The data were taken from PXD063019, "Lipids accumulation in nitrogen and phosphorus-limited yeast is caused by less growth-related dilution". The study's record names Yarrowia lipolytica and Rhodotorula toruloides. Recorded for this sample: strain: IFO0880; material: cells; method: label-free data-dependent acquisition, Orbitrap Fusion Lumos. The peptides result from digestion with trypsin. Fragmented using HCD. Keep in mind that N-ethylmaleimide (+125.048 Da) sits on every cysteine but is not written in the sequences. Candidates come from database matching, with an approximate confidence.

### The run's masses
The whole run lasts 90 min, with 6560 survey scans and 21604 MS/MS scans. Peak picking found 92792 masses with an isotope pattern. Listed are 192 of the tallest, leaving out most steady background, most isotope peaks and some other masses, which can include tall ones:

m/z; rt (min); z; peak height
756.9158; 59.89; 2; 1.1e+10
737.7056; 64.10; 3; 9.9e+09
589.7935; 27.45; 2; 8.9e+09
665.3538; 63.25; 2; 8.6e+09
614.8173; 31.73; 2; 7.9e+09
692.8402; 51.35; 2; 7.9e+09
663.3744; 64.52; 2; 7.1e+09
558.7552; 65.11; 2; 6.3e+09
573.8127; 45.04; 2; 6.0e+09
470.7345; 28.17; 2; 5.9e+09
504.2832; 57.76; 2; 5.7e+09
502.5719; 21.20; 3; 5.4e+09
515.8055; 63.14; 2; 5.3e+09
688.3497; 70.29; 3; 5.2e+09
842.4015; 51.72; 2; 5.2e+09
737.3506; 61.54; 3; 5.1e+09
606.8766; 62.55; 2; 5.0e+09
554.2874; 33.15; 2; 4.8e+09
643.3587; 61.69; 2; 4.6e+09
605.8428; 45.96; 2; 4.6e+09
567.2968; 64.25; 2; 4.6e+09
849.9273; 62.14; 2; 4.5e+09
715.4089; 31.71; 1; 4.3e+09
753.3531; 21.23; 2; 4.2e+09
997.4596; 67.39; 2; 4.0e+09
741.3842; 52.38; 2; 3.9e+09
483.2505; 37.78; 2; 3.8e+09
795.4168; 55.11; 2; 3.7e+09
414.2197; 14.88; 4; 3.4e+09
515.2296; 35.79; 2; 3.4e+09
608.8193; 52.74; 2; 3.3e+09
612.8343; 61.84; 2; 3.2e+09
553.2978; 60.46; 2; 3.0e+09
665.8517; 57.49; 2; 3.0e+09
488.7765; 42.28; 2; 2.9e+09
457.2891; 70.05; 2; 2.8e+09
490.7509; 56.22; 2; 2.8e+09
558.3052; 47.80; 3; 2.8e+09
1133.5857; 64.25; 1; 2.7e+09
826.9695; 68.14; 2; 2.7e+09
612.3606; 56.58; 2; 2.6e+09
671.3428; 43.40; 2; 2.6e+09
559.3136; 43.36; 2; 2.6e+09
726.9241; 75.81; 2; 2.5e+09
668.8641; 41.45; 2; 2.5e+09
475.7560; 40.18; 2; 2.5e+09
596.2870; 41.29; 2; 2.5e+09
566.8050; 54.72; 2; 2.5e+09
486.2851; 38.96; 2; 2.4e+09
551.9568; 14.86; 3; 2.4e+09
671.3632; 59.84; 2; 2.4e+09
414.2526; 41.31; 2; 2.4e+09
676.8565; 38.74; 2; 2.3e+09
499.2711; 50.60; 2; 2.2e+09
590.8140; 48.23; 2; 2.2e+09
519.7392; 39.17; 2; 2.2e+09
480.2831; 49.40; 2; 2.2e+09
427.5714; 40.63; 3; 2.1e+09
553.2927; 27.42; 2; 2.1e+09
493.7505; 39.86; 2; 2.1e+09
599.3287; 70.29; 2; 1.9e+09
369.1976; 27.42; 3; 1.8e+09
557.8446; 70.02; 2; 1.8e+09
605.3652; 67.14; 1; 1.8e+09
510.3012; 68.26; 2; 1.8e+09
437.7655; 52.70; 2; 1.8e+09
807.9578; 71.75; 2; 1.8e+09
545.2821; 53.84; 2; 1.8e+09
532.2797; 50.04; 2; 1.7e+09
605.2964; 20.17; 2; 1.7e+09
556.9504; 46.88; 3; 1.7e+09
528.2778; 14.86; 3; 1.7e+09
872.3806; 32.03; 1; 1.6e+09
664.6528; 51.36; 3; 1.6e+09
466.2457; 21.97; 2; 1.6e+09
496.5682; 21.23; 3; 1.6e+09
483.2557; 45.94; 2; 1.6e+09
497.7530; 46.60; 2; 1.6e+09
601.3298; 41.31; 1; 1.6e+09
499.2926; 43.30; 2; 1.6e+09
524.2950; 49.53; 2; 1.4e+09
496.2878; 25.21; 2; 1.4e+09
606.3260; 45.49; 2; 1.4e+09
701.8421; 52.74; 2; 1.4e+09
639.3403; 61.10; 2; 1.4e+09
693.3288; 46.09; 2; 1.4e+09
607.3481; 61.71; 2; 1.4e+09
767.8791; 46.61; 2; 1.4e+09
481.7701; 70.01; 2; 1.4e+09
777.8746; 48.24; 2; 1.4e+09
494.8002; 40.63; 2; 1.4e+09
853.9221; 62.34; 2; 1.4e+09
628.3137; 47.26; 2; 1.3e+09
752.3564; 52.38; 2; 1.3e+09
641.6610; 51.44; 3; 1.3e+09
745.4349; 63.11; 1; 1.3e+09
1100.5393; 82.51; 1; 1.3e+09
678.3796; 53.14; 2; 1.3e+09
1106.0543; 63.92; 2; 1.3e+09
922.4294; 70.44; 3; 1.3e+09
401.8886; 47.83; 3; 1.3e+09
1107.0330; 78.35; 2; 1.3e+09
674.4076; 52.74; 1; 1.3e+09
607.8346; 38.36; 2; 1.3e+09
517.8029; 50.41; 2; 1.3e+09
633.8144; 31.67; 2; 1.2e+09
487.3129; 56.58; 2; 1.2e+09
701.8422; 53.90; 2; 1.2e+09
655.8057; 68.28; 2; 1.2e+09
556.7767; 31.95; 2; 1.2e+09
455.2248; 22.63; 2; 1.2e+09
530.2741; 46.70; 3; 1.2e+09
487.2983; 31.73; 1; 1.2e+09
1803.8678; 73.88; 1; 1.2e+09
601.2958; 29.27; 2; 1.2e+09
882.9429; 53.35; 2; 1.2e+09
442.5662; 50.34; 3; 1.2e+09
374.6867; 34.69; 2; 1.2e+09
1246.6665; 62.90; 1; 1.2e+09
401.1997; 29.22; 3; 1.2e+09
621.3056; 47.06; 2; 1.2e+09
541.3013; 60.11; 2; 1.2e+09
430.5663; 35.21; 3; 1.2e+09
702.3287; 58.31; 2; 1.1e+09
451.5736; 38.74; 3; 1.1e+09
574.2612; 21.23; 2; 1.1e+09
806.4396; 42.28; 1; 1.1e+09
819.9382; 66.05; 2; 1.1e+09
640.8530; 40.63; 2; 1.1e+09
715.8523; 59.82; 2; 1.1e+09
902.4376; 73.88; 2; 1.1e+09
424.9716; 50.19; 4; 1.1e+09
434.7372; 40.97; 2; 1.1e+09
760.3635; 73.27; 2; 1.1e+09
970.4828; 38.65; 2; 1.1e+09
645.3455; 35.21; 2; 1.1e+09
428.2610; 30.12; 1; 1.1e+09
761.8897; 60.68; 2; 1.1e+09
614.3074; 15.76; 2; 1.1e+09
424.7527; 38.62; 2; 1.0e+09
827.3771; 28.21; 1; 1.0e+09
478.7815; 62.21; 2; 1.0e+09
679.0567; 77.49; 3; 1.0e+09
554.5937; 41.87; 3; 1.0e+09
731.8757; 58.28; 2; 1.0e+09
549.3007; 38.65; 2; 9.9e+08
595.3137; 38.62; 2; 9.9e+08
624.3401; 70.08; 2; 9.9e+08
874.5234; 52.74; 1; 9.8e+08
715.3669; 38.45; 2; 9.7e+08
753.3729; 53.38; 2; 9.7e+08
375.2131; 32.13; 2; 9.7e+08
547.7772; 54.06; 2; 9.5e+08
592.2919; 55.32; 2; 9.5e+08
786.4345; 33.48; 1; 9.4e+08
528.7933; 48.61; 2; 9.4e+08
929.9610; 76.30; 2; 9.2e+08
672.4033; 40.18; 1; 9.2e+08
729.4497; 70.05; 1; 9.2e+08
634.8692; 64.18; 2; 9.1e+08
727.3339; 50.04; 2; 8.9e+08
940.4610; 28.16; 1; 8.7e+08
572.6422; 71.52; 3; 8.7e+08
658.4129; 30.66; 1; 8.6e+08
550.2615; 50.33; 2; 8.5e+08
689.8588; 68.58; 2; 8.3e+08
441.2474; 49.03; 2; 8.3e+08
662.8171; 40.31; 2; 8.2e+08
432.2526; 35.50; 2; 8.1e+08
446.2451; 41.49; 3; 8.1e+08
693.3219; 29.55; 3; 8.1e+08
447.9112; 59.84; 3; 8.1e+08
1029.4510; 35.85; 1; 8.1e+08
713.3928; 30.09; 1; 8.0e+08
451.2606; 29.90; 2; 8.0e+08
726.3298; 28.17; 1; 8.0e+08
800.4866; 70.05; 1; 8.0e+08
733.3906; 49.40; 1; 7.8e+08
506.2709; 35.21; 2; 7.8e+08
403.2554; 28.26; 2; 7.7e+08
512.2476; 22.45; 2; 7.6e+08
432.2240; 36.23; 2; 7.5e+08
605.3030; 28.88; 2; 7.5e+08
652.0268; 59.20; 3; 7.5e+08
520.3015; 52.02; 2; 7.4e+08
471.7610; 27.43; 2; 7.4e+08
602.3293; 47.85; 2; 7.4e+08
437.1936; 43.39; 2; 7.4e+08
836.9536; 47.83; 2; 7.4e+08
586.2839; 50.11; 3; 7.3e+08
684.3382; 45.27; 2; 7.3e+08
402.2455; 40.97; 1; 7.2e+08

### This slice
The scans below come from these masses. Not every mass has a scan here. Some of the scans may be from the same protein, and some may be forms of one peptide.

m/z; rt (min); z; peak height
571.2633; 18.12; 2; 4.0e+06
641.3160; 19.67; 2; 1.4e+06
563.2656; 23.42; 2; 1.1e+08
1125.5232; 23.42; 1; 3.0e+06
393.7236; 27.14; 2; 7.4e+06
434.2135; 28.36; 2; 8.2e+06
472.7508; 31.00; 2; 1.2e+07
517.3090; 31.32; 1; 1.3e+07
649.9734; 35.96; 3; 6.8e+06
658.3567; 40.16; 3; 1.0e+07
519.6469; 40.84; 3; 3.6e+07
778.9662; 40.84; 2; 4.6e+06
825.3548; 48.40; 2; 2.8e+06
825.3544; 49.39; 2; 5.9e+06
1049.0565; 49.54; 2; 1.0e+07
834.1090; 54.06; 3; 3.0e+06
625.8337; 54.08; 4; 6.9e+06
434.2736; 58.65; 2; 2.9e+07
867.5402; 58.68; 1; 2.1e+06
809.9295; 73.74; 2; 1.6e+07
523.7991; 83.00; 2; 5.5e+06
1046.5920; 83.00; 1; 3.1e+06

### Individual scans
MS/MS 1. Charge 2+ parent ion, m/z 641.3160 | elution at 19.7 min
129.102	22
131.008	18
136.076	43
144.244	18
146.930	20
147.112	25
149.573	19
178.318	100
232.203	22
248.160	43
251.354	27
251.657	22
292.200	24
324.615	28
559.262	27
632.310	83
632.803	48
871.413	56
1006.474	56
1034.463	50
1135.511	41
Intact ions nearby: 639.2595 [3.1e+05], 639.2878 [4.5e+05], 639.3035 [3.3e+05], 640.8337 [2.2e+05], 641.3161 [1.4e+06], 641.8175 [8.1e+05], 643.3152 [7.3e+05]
Possible identities:
1) RMAEAPAGSYTK	high
Source protein: Histidine biosynthesis trifunctional protein (AAT19DRAFT_11646, A0A2S9ZW91)
Ion assignments: 129.102 -> y1-H2O | 136.076 -> imm(Y) | 147.112 -> y1 | 248.160 -> y2 | 559.262 -> b5 | 632.310 -> parent-H2O++ | 632.803 -> parent-NH3++ | 871.413 -> b9 | 1006.474 -> a10 | 1034.463 -> b10 | 1135.511 -> b11

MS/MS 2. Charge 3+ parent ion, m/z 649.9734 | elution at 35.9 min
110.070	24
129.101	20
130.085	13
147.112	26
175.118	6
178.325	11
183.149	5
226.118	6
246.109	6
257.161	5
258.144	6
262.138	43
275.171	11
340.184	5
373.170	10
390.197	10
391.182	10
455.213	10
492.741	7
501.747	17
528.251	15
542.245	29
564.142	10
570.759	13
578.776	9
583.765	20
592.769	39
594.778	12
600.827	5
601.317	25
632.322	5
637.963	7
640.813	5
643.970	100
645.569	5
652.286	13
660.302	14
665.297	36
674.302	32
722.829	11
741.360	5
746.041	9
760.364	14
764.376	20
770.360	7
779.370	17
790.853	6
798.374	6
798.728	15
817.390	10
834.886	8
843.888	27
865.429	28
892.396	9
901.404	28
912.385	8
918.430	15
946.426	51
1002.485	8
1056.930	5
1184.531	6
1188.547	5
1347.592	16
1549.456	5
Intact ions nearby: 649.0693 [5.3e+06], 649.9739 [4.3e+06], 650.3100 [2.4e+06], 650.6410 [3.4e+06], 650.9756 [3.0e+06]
Possible identities:
1) REFPTEGEHTYPIEDK	very high
Source protein: 3-methyl-2-oxobutanoate hydroxymethyltransferase (FGENESH: predicted gene_1.69, A0A0K3C5U5)
Ion assignments: 110.070 -> imm(H) | 129.101 -> y1-H2O | 130.085 -> y1-NH3 | 147.112 -> y1 | 262.138 -> y2 | 340.184 -> int. PIE | 373.170 -> y3-H2O | 391.182 -> y3 | 455.213 -> int. PIED | 492.741 -> y8-H2O++ | 501.747 -> y8++ | 542.245 -> b9++ | 583.765 -> b10-H2O++ | 592.769 -> b10++ | 594.778 -> y10++ | 601.317 -> y5 | 643.970 -> parent-H2O+++ | 665.297 -> b11-H2O++ | 674.302 -> b11++ | 722.829 -> b12++ | 760.364 -> b6 | 764.376 -> y6 | 770.360 -> b13-H2O++ | 779.370 -> b13++ | 817.390 -> b7 | 834.886 -> b14-H2O++ | 843.888 -> b14++ | 865.429 -> y7 | 892.396 -> b15-H2O++ | 901.404 -> b15++ | 918.430 -> a8 | 946.426 -> b8 | 1002.485 -> y8 | 1184.531 -> b10 | 1188.547 -> y10 | 1347.592 -> b11

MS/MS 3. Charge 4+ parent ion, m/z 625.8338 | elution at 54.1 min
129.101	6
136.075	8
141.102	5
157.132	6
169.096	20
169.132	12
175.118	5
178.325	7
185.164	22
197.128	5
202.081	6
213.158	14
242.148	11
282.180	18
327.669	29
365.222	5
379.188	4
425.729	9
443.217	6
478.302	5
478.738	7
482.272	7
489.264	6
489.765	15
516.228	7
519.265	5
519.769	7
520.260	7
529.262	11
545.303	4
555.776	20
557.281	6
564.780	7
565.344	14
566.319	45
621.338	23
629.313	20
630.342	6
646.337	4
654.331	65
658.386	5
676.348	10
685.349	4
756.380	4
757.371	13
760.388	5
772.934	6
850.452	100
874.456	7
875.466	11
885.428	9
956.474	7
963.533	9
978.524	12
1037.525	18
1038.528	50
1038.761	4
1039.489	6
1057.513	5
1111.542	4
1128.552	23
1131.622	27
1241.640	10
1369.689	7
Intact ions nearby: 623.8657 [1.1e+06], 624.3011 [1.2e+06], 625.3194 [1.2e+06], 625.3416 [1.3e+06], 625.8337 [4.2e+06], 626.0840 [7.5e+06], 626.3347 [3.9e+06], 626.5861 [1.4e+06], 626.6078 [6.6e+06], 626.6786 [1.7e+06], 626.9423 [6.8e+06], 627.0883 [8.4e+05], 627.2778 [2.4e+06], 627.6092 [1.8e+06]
Possible identities:
1) KEEEIQQATAIQPALPVPSSAHR	very high
Source protein: BY PROTMAP: gi|342320215|gb|EGU12157.1| Proteophosphoglycan 5 [Rhodotorula glutinis ATCC 204091] (FGENESH: predicted gene_11.172, A0A0K3CMY0)
Ion assignments: 141.102 -> int. PA-CO | 169.096 -> int. PA | 169.132 -> int. PV-CO | 175.118 -> y1 | 197.128 -> int. PV | 242.148 -> int. IQ | 282.180 -> int. PAL | 327.669 -> y6++ | 379.188 -> b6++ | 425.729 -> y8++ | 443.217 -> b7++ | 478.302 -> int. PALPV | 478.738 -> b8++ | 482.272 -> y9++ | 516.228 -> b4 | 520.260 -> b9-H2O++ | 529.262 -> b9++ | 555.776 -> b10-H2O++ | 557.281 -> y5 | 564.780 -> b10++ | 566.319 -> y11++ | 621.338 -> parent-H2O++++ | 629.313 -> b5 | 630.342 -> y12++ | 654.331 -> y6 | 676.348 -> b12-H2O++ | 685.349 -> b12++ | 757.371 -> b6 | 760.388 -> b14-H2O++ | 772.934 -> y15++ | 850.452 -> y8 | 874.456 -> b16++ | 885.428 -> b7 | 956.474 -> b8 | 963.533 -> y9 | 1057.513 -> b9 | 1128.552 -> b10 | 1131.622 -> y11 | 1241.640 -> b11 | 1369.689 -> b12

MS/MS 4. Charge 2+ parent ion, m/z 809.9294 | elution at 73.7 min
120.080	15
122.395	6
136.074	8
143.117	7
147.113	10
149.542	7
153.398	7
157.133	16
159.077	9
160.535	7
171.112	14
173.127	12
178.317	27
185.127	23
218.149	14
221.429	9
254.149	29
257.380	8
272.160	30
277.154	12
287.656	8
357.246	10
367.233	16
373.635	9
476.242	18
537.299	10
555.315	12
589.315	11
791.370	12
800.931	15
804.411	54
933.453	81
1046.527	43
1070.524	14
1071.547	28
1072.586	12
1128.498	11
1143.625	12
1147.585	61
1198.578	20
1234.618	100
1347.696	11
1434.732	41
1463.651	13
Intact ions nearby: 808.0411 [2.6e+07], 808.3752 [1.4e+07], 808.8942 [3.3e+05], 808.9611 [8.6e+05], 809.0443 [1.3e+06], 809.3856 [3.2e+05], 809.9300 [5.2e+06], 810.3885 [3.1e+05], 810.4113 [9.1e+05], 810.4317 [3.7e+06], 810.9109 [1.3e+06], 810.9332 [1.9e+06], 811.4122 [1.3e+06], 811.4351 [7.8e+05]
Possible identities:
1) IASLSTLESQLEEAK	very high
Source protein: BY PROTMAP: gi|342320215|gb|EGU12157.1| Proteophosphoglycan 5 [Rhodotorula glutinis ATCC 204091] (FGENESH: predicted gene_11.172, A0A0K3CMY0)
Ion assignments: 147.113 -> y1 | 157.133 -> a2 | 159.077 -> int. AS | 185.127 -> b2 | 218.149 -> y2 | 254.149 -> b3-H2O | 272.160 -> b3 | 367.233 -> b4-H2O | 476.242 -> y4 | 555.315 -> b6-H2O | 589.315 -> y5 | 800.931 -> parent-H2O++ | 804.411 -> y7 | 933.453 -> y8 | 1046.527 -> y9 | 1143.625 -> b11 | 1147.585 -> y10 | 1234.618 -> y11 | 1347.696 -> y12 | 1434.732 -> y13

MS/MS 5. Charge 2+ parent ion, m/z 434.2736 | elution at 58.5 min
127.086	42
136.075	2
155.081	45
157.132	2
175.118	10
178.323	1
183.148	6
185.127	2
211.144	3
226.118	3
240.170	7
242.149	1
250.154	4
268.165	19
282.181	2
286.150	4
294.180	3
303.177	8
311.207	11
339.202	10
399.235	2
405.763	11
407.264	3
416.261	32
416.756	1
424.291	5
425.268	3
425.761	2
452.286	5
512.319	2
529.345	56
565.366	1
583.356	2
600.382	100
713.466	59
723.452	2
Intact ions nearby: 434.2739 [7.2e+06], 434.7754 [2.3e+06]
Possible identities:
1) GPLALLQR	very high
Source protein: Uncharacterized protein (FGENESH: predicted gene_2.503, A0A0K3C9B2)
Ion assignments: 127.086 -> a2 | 155.081 -> b2 | 157.132 -> int. LA-CO | 175.118 -> y1 | 183.148 -> int. PL-CO | 185.127 -> int. LA | 211.144 -> int. PL | 240.170 -> a3 | 242.149 -> int. LQ | 250.154 -> b3-H2O | 268.165 -> b3 | 282.181 -> int. PLA | 286.150 -> y2-NH3 | 303.177 -> y2 | 311.207 -> a4 | 339.202 -> b4 | 399.235 -> y3-NH3 | 405.763 -> y7++ | 416.261 -> y3 | 424.291 -> a5 | 425.268 -> parent-H2O++ | 425.761 -> parent-NH3++ | 452.286 -> b5 | 512.319 -> y4-NH3 | 529.345 -> y4 | 565.366 -> b6 | 583.356 -> y5-NH3 | 600.382 -> y5 | 713.466 -> y6

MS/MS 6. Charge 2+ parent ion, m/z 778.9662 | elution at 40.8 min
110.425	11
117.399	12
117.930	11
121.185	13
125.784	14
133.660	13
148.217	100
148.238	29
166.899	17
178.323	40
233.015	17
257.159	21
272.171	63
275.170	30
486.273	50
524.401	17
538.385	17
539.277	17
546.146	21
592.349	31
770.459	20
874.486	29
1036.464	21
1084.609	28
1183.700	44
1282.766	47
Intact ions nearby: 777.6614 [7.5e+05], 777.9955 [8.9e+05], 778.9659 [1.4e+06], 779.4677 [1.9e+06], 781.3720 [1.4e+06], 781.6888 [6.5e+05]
Possible identities:
1) LRGNPPAPAPIVVQK	high
Source protein: aspartate kinase (RHTO0S_10e05798g, A0A061B704)
Ion assignments: 257.159 -> y2-H2O | 275.170 -> y2 | 486.273 -> b10++ | 592.349 -> b12++ | 770.459 -> parent-NH3++ | 874.486 -> b9 | 1183.700 -> b12 | 1282.766 -> b13

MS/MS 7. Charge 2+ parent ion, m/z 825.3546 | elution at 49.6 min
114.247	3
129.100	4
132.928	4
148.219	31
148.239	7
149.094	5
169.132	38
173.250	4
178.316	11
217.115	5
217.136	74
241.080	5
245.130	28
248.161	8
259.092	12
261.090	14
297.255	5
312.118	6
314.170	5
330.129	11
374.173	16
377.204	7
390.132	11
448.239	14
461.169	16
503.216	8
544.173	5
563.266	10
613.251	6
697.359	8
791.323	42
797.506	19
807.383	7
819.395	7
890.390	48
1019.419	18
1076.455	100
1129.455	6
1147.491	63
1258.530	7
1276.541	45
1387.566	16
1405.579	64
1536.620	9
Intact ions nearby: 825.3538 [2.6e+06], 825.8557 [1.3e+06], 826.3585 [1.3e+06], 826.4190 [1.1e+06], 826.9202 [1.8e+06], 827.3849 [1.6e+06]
Possible identities:
1) IMEEAGEVCDAETK	very high
Source protein: Histidine biosynthesis trifunctional protein (AAT19DRAFT_11646, A0A2S9ZW91)
Ion assignments: 129.100 -> y1-H2O | 217.136 -> a2 | 241.080 -> int. EE-H2O | 245.130 -> b2 | 248.161 -> y2 | 259.092 -> int. EE | 261.090 -> int. ME | 312.118 -> int. EEA-H2O | 330.129 -> int. EEA | 374.173 -> b3 | 377.204 -> y3 | 390.132 -> int. MEE | 448.239 -> y4 | 461.169 -> int. MEEA | 503.216 -> b4 | 544.173 -> int. CDAE | 563.266 -> y5 | 791.323 -> y6 | 890.390 -> y7 | 1076.455 -> y9 | 1147.491 -> y10 | 1258.530 -> y11-H2O | 1276.541 -> y11 | 1387.566 -> y12-H2O | 1405.579 -> y12 | 1536.620 -> y13

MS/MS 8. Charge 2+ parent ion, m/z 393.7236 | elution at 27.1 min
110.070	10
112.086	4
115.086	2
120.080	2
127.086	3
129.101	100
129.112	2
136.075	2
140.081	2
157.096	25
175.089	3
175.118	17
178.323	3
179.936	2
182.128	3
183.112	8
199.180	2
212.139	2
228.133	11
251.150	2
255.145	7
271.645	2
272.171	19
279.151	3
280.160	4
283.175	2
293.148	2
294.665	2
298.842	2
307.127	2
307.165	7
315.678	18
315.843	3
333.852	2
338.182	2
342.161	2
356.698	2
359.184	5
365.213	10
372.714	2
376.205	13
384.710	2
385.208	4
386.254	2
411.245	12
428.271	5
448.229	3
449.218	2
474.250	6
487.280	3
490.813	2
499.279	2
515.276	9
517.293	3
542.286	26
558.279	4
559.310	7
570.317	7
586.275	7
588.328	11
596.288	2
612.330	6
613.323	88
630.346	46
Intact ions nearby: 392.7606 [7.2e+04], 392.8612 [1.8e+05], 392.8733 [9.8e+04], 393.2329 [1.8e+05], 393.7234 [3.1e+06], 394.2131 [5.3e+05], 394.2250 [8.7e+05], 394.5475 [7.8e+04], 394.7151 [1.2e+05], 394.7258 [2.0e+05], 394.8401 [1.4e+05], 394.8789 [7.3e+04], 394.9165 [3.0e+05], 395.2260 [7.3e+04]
Possible identities:
1) GVAMRPR	very high
Source protein: RRM domain-containing protein (FGENESH: predicted gene_6.281, A0A0K3CEX8)
Ion assignments: 112.086 -> imm(R-NH3) | 129.101 -> a2 | 129.112 -> imm(R) | 157.096 -> b2 | 175.118 -> y1 | 228.133 -> b3 | 255.145 -> y2-NH3 | 271.645 -> y4-NH3++ | 272.171 -> y2 | 280.160 -> y4++ | 307.165 -> y5-NH3++ | 315.678 -> y5++ | 356.698 -> y6-NH3++ | 359.184 -> int. AMR | 365.213 -> y6++ | 385.208 -> parent-NH3++ | 411.245 -> y3-NH3 | 428.271 -> y3 | 487.280 -> a5 | 515.276 -> b5 | 542.286 -> y4-NH3 | 559.310 -> y4 | 612.330 -> b6 | 613.323 -> y5-NH3 | 630.346 -> y5

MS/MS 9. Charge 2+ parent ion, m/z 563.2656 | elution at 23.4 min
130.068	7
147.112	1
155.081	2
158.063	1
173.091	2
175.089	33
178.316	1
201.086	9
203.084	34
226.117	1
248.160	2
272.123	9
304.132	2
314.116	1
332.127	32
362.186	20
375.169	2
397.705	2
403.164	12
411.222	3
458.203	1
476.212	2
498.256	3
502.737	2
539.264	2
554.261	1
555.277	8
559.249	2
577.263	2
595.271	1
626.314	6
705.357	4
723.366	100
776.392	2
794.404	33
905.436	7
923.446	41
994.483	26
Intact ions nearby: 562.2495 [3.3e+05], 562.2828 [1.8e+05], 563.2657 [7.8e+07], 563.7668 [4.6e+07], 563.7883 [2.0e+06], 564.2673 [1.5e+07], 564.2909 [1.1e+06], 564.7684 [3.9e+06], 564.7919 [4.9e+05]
Against scan 1, the neutral mass is about 156.10 Da lighter. The peaks in common include scan 1's y1 and y2. Shifted by that mass: that scan's b5 to 403.164 (b4 here).
Possible identities:
1) MAEAPAGSYTK	very high
Source protein: Histidine biosynthesis trifunctional protein (AAT19DRAFT_11646, A0A2S9ZW91)
Ion assignments: 147.112 -> y1 | 173.091 -> int. AE-CO | 175.089 -> a2 | 201.086 -> int. AE | 203.084 -> b2 | 226.117 -> int. PAG | 248.160 -> y2 | 272.123 -> int. AEA | 304.132 -> a3 | 314.116 -> b3-H2O | 332.127 -> b3 | 362.186 -> y7++ | 375.169 -> a4 | 397.705 -> y8++ | 403.164 -> b4 | 411.222 -> y3 | 476.212 -> int. PAGSY | 498.256 -> y4 | 554.261 -> parent-H2O++ | 555.277 -> y5 | 577.263 -> int. PAGSYT | 626.314 -> y6 | 705.357 -> y7-H2O | 723.366 -> y7 | 776.392 -> y8-H2O | 794.404 -> y8 | 905.436 -> y9-H2O | 923.446 -> y9 | 994.483 -> y10

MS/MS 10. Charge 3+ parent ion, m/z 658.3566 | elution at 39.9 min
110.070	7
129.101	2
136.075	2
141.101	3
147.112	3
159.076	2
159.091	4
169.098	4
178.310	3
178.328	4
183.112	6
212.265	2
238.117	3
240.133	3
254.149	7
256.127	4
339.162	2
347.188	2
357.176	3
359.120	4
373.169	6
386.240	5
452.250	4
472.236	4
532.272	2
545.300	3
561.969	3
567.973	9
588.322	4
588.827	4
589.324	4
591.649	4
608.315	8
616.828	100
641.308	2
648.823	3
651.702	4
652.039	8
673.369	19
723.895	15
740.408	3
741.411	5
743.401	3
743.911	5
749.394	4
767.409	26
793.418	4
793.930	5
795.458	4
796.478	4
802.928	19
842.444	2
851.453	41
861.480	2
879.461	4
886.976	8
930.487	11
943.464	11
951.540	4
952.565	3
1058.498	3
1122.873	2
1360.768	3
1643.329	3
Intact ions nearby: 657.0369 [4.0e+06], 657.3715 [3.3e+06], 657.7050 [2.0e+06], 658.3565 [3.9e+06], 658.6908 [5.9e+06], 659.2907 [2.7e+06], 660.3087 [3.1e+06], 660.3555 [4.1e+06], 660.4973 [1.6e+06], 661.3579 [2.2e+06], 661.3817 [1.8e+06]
Possible identities:
1) LSAPASTLPPSNPGSPARPR	high
Source protein: BY PROTMAP: gi|342320215|gb|EGU12157.1| Proteophosphoglycan 5 [Rhodotorula glutinis ATCC 204091] (FGENESH: predicted gene_11.172, A0A0K3CMY0)
Ion assignments: 141.101 -> int. AP-CO | 159.076 -> int. SA | 169.098 -> int. AP | 183.112 -> b2-H2O | 238.117 -> int. SAP-H2O | 240.133 -> int. APA | 254.149 -> b3-H2O | 256.127 -> int. SAP | 357.176 -> int. PAST | 567.973 -> y17+++ | 591.649 -> y18+++ | 608.315 -> y12-NH3++ | 616.828 -> y12++ | 673.369 -> y13++ | 723.895 -> y14++ | 740.408 -> y7 | 741.411 -> b8 | 767.409 -> y15++ | 793.930 -> y16-H2O++ | 802.928 -> y16++ | 842.444 -> b18-H2O++ | 851.453 -> b18++ | 886.976 -> y18++ | 930.487 -> y19++

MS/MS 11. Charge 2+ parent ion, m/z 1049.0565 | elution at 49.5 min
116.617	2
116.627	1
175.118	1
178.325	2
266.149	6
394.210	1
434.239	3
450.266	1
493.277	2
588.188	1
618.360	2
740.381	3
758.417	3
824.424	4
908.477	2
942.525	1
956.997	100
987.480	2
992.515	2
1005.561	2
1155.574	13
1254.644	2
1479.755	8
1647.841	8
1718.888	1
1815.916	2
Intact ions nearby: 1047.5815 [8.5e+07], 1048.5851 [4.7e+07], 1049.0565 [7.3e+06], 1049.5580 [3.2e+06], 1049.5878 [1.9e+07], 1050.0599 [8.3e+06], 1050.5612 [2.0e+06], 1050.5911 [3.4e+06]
Possible identities:
1) IAPPAPAPGAVPAPAGSSSSAAPR	high
Source protein: 3-methyl-2-oxobutanoate hydroxymethyltransferase (FGENESH: predicted gene_1.69, A0A0K3C5U5)
Ion assignments: 175.118 -> y1 | 266.149 -> int. APP | 394.210 -> int. PAPGA | 434.239 -> int. PPAPA | 450.266 -> b5 | 493.277 -> int. PAPGAV | 618.360 -> b7 | 740.381 -> y17++ | 824.424 -> y19++ | 908.477 -> y21++ | 956.997 -> y22++ | 987.480 -> y11 | 992.515 -> y23++ | 1155.574 -> y13 | 1254.644 -> y14 | 1479.755 -> y17 | 1647.841 -> y19 | 1718.888 -> y20 | 1815.916 -> y21

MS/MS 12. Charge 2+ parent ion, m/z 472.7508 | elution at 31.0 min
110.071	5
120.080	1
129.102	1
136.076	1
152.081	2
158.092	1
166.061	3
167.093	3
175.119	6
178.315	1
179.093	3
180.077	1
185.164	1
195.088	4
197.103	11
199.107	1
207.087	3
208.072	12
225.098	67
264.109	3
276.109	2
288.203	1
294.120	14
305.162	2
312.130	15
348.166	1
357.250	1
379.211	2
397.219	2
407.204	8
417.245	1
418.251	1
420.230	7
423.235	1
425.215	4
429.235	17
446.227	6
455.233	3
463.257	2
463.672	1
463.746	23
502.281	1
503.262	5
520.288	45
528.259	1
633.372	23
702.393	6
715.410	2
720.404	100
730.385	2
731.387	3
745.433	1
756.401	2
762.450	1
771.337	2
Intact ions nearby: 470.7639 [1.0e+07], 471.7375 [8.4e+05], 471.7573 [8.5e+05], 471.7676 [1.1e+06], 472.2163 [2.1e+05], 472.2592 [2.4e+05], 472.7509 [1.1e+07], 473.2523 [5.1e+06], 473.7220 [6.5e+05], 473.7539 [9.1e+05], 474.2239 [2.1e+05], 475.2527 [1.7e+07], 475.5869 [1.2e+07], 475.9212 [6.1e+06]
Possible identities:
1) SHSIPTFR	very high
Source protein: RHTO0S22e02124g1_1 (RHTO0S_22e02124g, A0A061BGG2)
Ion assignments: 110.071 -> imm(H) | 120.080 -> imm(F) | 158.092 -> y1-NH3 | 175.119 -> y1 | 197.103 -> a2 | 199.107 -> int. PT | 207.087 -> b2-H2O | 225.098 -> b2 | 294.120 -> b3-H2O | 305.162 -> y2-NH3 | 312.130 -> b3 | 397.219 -> a4 | 407.204 -> b4-H2O | 420.230 -> y7-H2O++ | 423.235 -> y3 | 425.215 -> b4 | 429.235 -> y7++ | 463.746 -> parent-H2O++ | 502.281 -> y4-H2O | 503.262 -> y4-NH3 | 520.288 -> y4 | 633.372 -> y5 | 702.393 -> y6-H2O | 720.404 -> y6

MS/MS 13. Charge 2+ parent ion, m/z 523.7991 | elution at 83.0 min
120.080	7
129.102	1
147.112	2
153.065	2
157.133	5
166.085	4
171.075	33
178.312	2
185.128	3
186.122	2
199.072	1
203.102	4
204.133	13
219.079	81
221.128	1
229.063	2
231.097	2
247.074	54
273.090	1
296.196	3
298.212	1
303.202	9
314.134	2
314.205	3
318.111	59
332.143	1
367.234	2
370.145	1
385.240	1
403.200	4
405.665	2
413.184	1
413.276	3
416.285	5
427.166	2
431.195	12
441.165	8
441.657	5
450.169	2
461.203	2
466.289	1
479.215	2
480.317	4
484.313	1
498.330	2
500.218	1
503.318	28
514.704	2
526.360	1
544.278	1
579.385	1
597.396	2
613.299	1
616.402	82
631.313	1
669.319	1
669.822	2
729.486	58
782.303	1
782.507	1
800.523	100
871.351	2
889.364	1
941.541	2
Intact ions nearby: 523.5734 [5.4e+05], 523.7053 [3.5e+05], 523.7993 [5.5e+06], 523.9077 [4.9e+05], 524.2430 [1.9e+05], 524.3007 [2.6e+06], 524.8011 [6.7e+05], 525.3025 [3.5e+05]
Possible identities:
1) DMAILSLVGK	very high
Source protein: aspartate kinase (RHTO0S_10e05798g, A0A061B704)
Ion assignments: 129.102 -> y1-H2O | 147.112 -> y1 | 157.133 -> int. AI-CO | 185.128 -> int. AI | 186.122 -> y2-H2O | 204.133 -> y2 | 219.079 -> a2 | 229.063 -> b2-H2O | 247.074 -> b2 | 296.196 -> int. ILS-H2O | 298.212 -> int. AIL | 303.202 -> y3 | 314.205 -> int. ILS | 318.111 -> b3 | 403.200 -> a4 | 413.184 -> b4-H2O | 413.276 -> int. LSLV | 416.285 -> y4 | 431.195 -> b4 | 466.289 -> y9++ | 503.318 -> y5 | 544.278 -> b5 | 613.299 -> b6-H2O | 616.402 -> y6 | 631.313 -> b6 | 729.486 -> y7 | 782.507 -> y8-H2O | 800.523 -> y8

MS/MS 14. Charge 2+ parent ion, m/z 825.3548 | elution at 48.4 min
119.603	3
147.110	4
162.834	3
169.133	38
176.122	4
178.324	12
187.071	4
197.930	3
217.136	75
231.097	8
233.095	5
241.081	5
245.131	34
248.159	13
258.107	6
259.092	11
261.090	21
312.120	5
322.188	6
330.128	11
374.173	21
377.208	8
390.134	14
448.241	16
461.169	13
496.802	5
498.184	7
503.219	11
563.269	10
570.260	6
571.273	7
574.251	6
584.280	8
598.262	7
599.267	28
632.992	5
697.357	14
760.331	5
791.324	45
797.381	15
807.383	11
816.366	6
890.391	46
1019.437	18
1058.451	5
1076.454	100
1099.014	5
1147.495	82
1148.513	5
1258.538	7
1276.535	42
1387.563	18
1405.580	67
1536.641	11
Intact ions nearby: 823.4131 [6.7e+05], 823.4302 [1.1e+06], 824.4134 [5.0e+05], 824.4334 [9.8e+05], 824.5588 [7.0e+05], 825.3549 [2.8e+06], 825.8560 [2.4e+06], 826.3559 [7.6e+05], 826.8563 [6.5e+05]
The same precursor as scan 7. Shared peaks include that scan's y5, y6, y7, y9, y10, y11, y12 and y13.
Possible identities:
1) IMEEAGEVCDAETK	very high
Source protein: Histidine biosynthesis trifunctional protein (AAT19DRAFT_11646, A0A2S9ZW91)
Ion assignments: 147.110 -> y1 | 187.071 -> int. GE | 217.136 -> a2 | 231.097 -> int. ET | 233.095 -> int. ME-CO | 241.081 -> int. EE-H2O | 245.131 -> b2 | 248.159 -> y2 | 258.107 -> int. EAG | 259.092 -> int. EE | 261.090 -> int. ME | 312.120 -> int. EEA-H2O | 330.128 -> int. EEA | 374.173 -> b3 | 377.208 -> y3 | 390.134 -> int. MEE | 448.241 -> y4 | 461.169 -> int. MEEA | 503.219 -> b4 | 563.269 -> y5 | 574.251 -> b5 | 760.331 -> b7 | 791.324 -> y6 | 890.391 -> y7 | 1019.437 -> y8 | 1058.451 -> y9-H2O | 1076.454 -> y9 | 1147.495 -> y10 | 1258.538 -> y11-H2O | 1276.535 -> y11 | 1387.563 -> y12-H2O | 1405.580 -> y12 | 1536.641 -> y13

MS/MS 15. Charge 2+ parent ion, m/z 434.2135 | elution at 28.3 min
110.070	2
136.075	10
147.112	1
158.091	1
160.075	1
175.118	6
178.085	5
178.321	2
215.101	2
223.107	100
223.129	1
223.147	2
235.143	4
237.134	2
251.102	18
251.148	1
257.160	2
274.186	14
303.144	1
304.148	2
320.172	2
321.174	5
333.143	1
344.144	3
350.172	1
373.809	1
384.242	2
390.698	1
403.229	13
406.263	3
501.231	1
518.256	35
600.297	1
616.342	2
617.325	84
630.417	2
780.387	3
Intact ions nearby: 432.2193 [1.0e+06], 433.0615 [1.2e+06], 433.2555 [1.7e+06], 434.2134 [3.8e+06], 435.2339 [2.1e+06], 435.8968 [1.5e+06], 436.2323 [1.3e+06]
Possible identities:
1) SYVDEVR	very high
Source protein: 3-methyl-2-oxobutanoate hydroxymethyltransferase (FGENESH: predicted gene_1.69, A0A0K3C5U5)
Ion assignments: 136.075 -> imm(Y) | 158.091 -> y1-NH3 | 175.118 -> y1 | 215.101 -> int. VD | 223.107 -> a2 | 251.102 -> b2 | 257.160 -> y2-NH3 | 274.186 -> y2 | 344.144 -> int. VDE | 350.172 -> b3 | 390.698 -> y6++ | 403.229 -> y3 | 501.231 -> y4-NH3 | 518.256 -> y4 | 600.297 -> y5-NH3 | 617.325 -> y5 | 780.387 -> y6

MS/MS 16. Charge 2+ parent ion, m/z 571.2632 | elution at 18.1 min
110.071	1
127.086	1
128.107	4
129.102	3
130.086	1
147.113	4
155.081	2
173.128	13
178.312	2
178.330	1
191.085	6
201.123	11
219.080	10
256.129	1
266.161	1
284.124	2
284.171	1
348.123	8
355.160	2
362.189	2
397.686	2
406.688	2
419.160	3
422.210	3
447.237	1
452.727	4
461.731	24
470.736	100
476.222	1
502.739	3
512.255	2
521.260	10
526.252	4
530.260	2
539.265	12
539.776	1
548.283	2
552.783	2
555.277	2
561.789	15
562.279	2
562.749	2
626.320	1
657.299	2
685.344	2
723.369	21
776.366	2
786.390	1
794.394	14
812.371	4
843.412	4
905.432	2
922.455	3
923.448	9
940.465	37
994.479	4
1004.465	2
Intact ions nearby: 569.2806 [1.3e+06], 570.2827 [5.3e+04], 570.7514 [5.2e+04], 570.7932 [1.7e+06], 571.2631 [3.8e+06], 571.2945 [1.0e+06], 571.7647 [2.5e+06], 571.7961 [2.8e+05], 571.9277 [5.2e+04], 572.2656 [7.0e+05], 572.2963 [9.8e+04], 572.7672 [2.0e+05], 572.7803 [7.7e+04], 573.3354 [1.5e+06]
Relative to scan 9, this peptide measures about 16.00 Da heavier. Recurring here: scan 9's y1, y5, y6, y7, y7++, y9 and y10. Shifted by that mass: that scan's b2 to 219.080, b3 to 348.123, b4 to 419.160.
Possible identities:
1) M(ox)AEAPAGSYTK	very high
Source protein: Histidine biosynthesis trifunctional protein (AAT19DRAFT_11646, A0A2S9ZW91)
Ion assignments: 129.102 -> y1-H2O | 130.086 -> y1-NH3 | 147.113 -> y1 | 155.081 -> b2-CH4SO | 191.085 -> a2 | 219.080 -> b2 | 284.124 -> b3-CH4SO | 348.123 -> b3 | 355.160 -> b4-CH4SO | 362.189 -> y7++ | 419.160 -> b4 | 539.265 -> parent-CH4SO++ | 555.277 -> y5 | 562.749 -> parent-NH3++ | 626.320 -> y6 | 723.369 -> y7 | 905.432 -> y9-H2O | 923.448 -> y9 | 994.479 -> y10

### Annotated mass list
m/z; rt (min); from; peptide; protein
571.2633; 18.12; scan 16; M(ox)AEAPAGSYTK; Histidine biosynthesis trifunctional protein (A0A2S9ZW91)
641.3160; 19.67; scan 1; RMAEAPAGSYTK; Histidine biosynthesis trifunctional protein (A0A2S9ZW91)
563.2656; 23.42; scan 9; MAEAPAGSYTK; Histidine biosynthesis trifunctional protein (A0A2S9ZW91)
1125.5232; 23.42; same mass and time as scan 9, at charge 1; MAEAPAGSYTK; Histidine biosynthesis trifunctional protein (A0A2S9ZW91)
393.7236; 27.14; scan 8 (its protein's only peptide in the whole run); GVAMRPR; RRM domain-containing protein (A0A0K3CEX8) (rests on one peptide)
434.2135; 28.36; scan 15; SYVDEVR; 3-methyl-2-oxobutanoate hydroxymethyltransferase (A0A0K3C5U5)
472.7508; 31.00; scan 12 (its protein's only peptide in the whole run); SHSIPTFR; RHTO0S22e02124g1_1 (A0A061BGG2) (rests on one peptide)
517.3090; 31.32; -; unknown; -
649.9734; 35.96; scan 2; REFPTEGEHTYPIEDK; 3-methyl-2-oxobutanoate hydroxymethyltransferase (A0A0K3C5U5)
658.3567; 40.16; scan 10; LSAPASTLPPSNPGSPARPR; BY PROTMAP: gi|342320215|gb|EGU12157.1| Proteophosphoglycan 5 [Rhodotorula glutinis ATCC 204091] (A0A0K3CMY0)
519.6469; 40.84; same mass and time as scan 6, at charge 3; LRGNPPAPAPIVVQK; aspartate kinase (A0A061B704)
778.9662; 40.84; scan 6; LRGNPPAPAPIVVQK; aspartate kinase (A0A061B704)
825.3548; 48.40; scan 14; IMEEAGEVCDAETK; Histidine biosynthesis trifunctional protein (A0A2S9ZW91)
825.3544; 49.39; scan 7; IMEEAGEVCDAETK; Histidine biosynthesis trifunctional protein (A0A2S9ZW91)
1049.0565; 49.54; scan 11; IAPPAPAPGAVPAPAGSSSSAAPR; 3-methyl-2-oxobutanoate hydroxymethyltransferase (A0A0K3C5U5)
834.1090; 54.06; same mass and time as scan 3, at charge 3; KEEEIQQATAIQPALPVPSSAHR; BY PROTMAP: gi|342320215|gb|EGU12157.1| Proteophosphoglycan 5 [Rhodotorula glutinis ATCC 204091] (A0A0K3CMY0)
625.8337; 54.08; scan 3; KEEEIQQATAIQPALPVPSSAHR; BY PROTMAP: gi|342320215|gb|EGU12157.1| Proteophosphoglycan 5 [Rhodotorula glutinis ATCC 204091] (A0A0K3CMY0)
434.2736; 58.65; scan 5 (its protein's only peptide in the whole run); GPLALLQR; Uncharacterized protein (A0A0K3C9B2) (rests on one peptide)
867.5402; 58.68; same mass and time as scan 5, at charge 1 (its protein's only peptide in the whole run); GPLALLQR; Uncharacterized protein (A0A0K3C9B2) (rests on one peptide)
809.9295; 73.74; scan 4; IASLSTLESQLEEAK; BY PROTMAP: gi|342320215|gb|EGU12157.1| Proteophosphoglycan 5 [Rhodotorula glutinis ATCC 204091] (A0A0K3CMY0)
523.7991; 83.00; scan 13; DMAILSLVGK; aspartate kinase (A0A061B704)
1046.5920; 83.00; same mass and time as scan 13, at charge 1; DMAILSLVGK; aspartate kinase (A0A061B704)

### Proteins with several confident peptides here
- Scans 1, 7, 9, 14 and 16: 3 peptides of Histidine biosynthesis trifunctional protein (AAT19DRAFT_11646, A0A2S9ZW91). These scans cover residues 309-320 and 333-346 of its 878 residues.
- Scans 2, 11 and 15: 3 peptides of 3-methyl-2-oxobutanoate hydroxymethyltransferase (FGENESH: predicted gene_1.69, A0A0K3C5U5). These scans cover residues 146-169, 386-392 and 394-409 of its 425 residues.
- Scans 3, 4 and 10: 3 peptides of BY PROTMAP: gi|342320215|gb|EGU12157.1| Proteophosphoglycan 5 [Rhodotorula glutinis ATCC 204091] (FGENESH: predicted gene_11.172, A0A0K3CMY0). These scans cover residues 253-272, 325-347 and 735-749 of its 1021 residues.
- Scans 6 and 13: 2 peptides of aspartate kinase (RHTO0S_10e05798g, A0A061B704). These scans cover residues 7-21 and 513-522 of its 586 residues.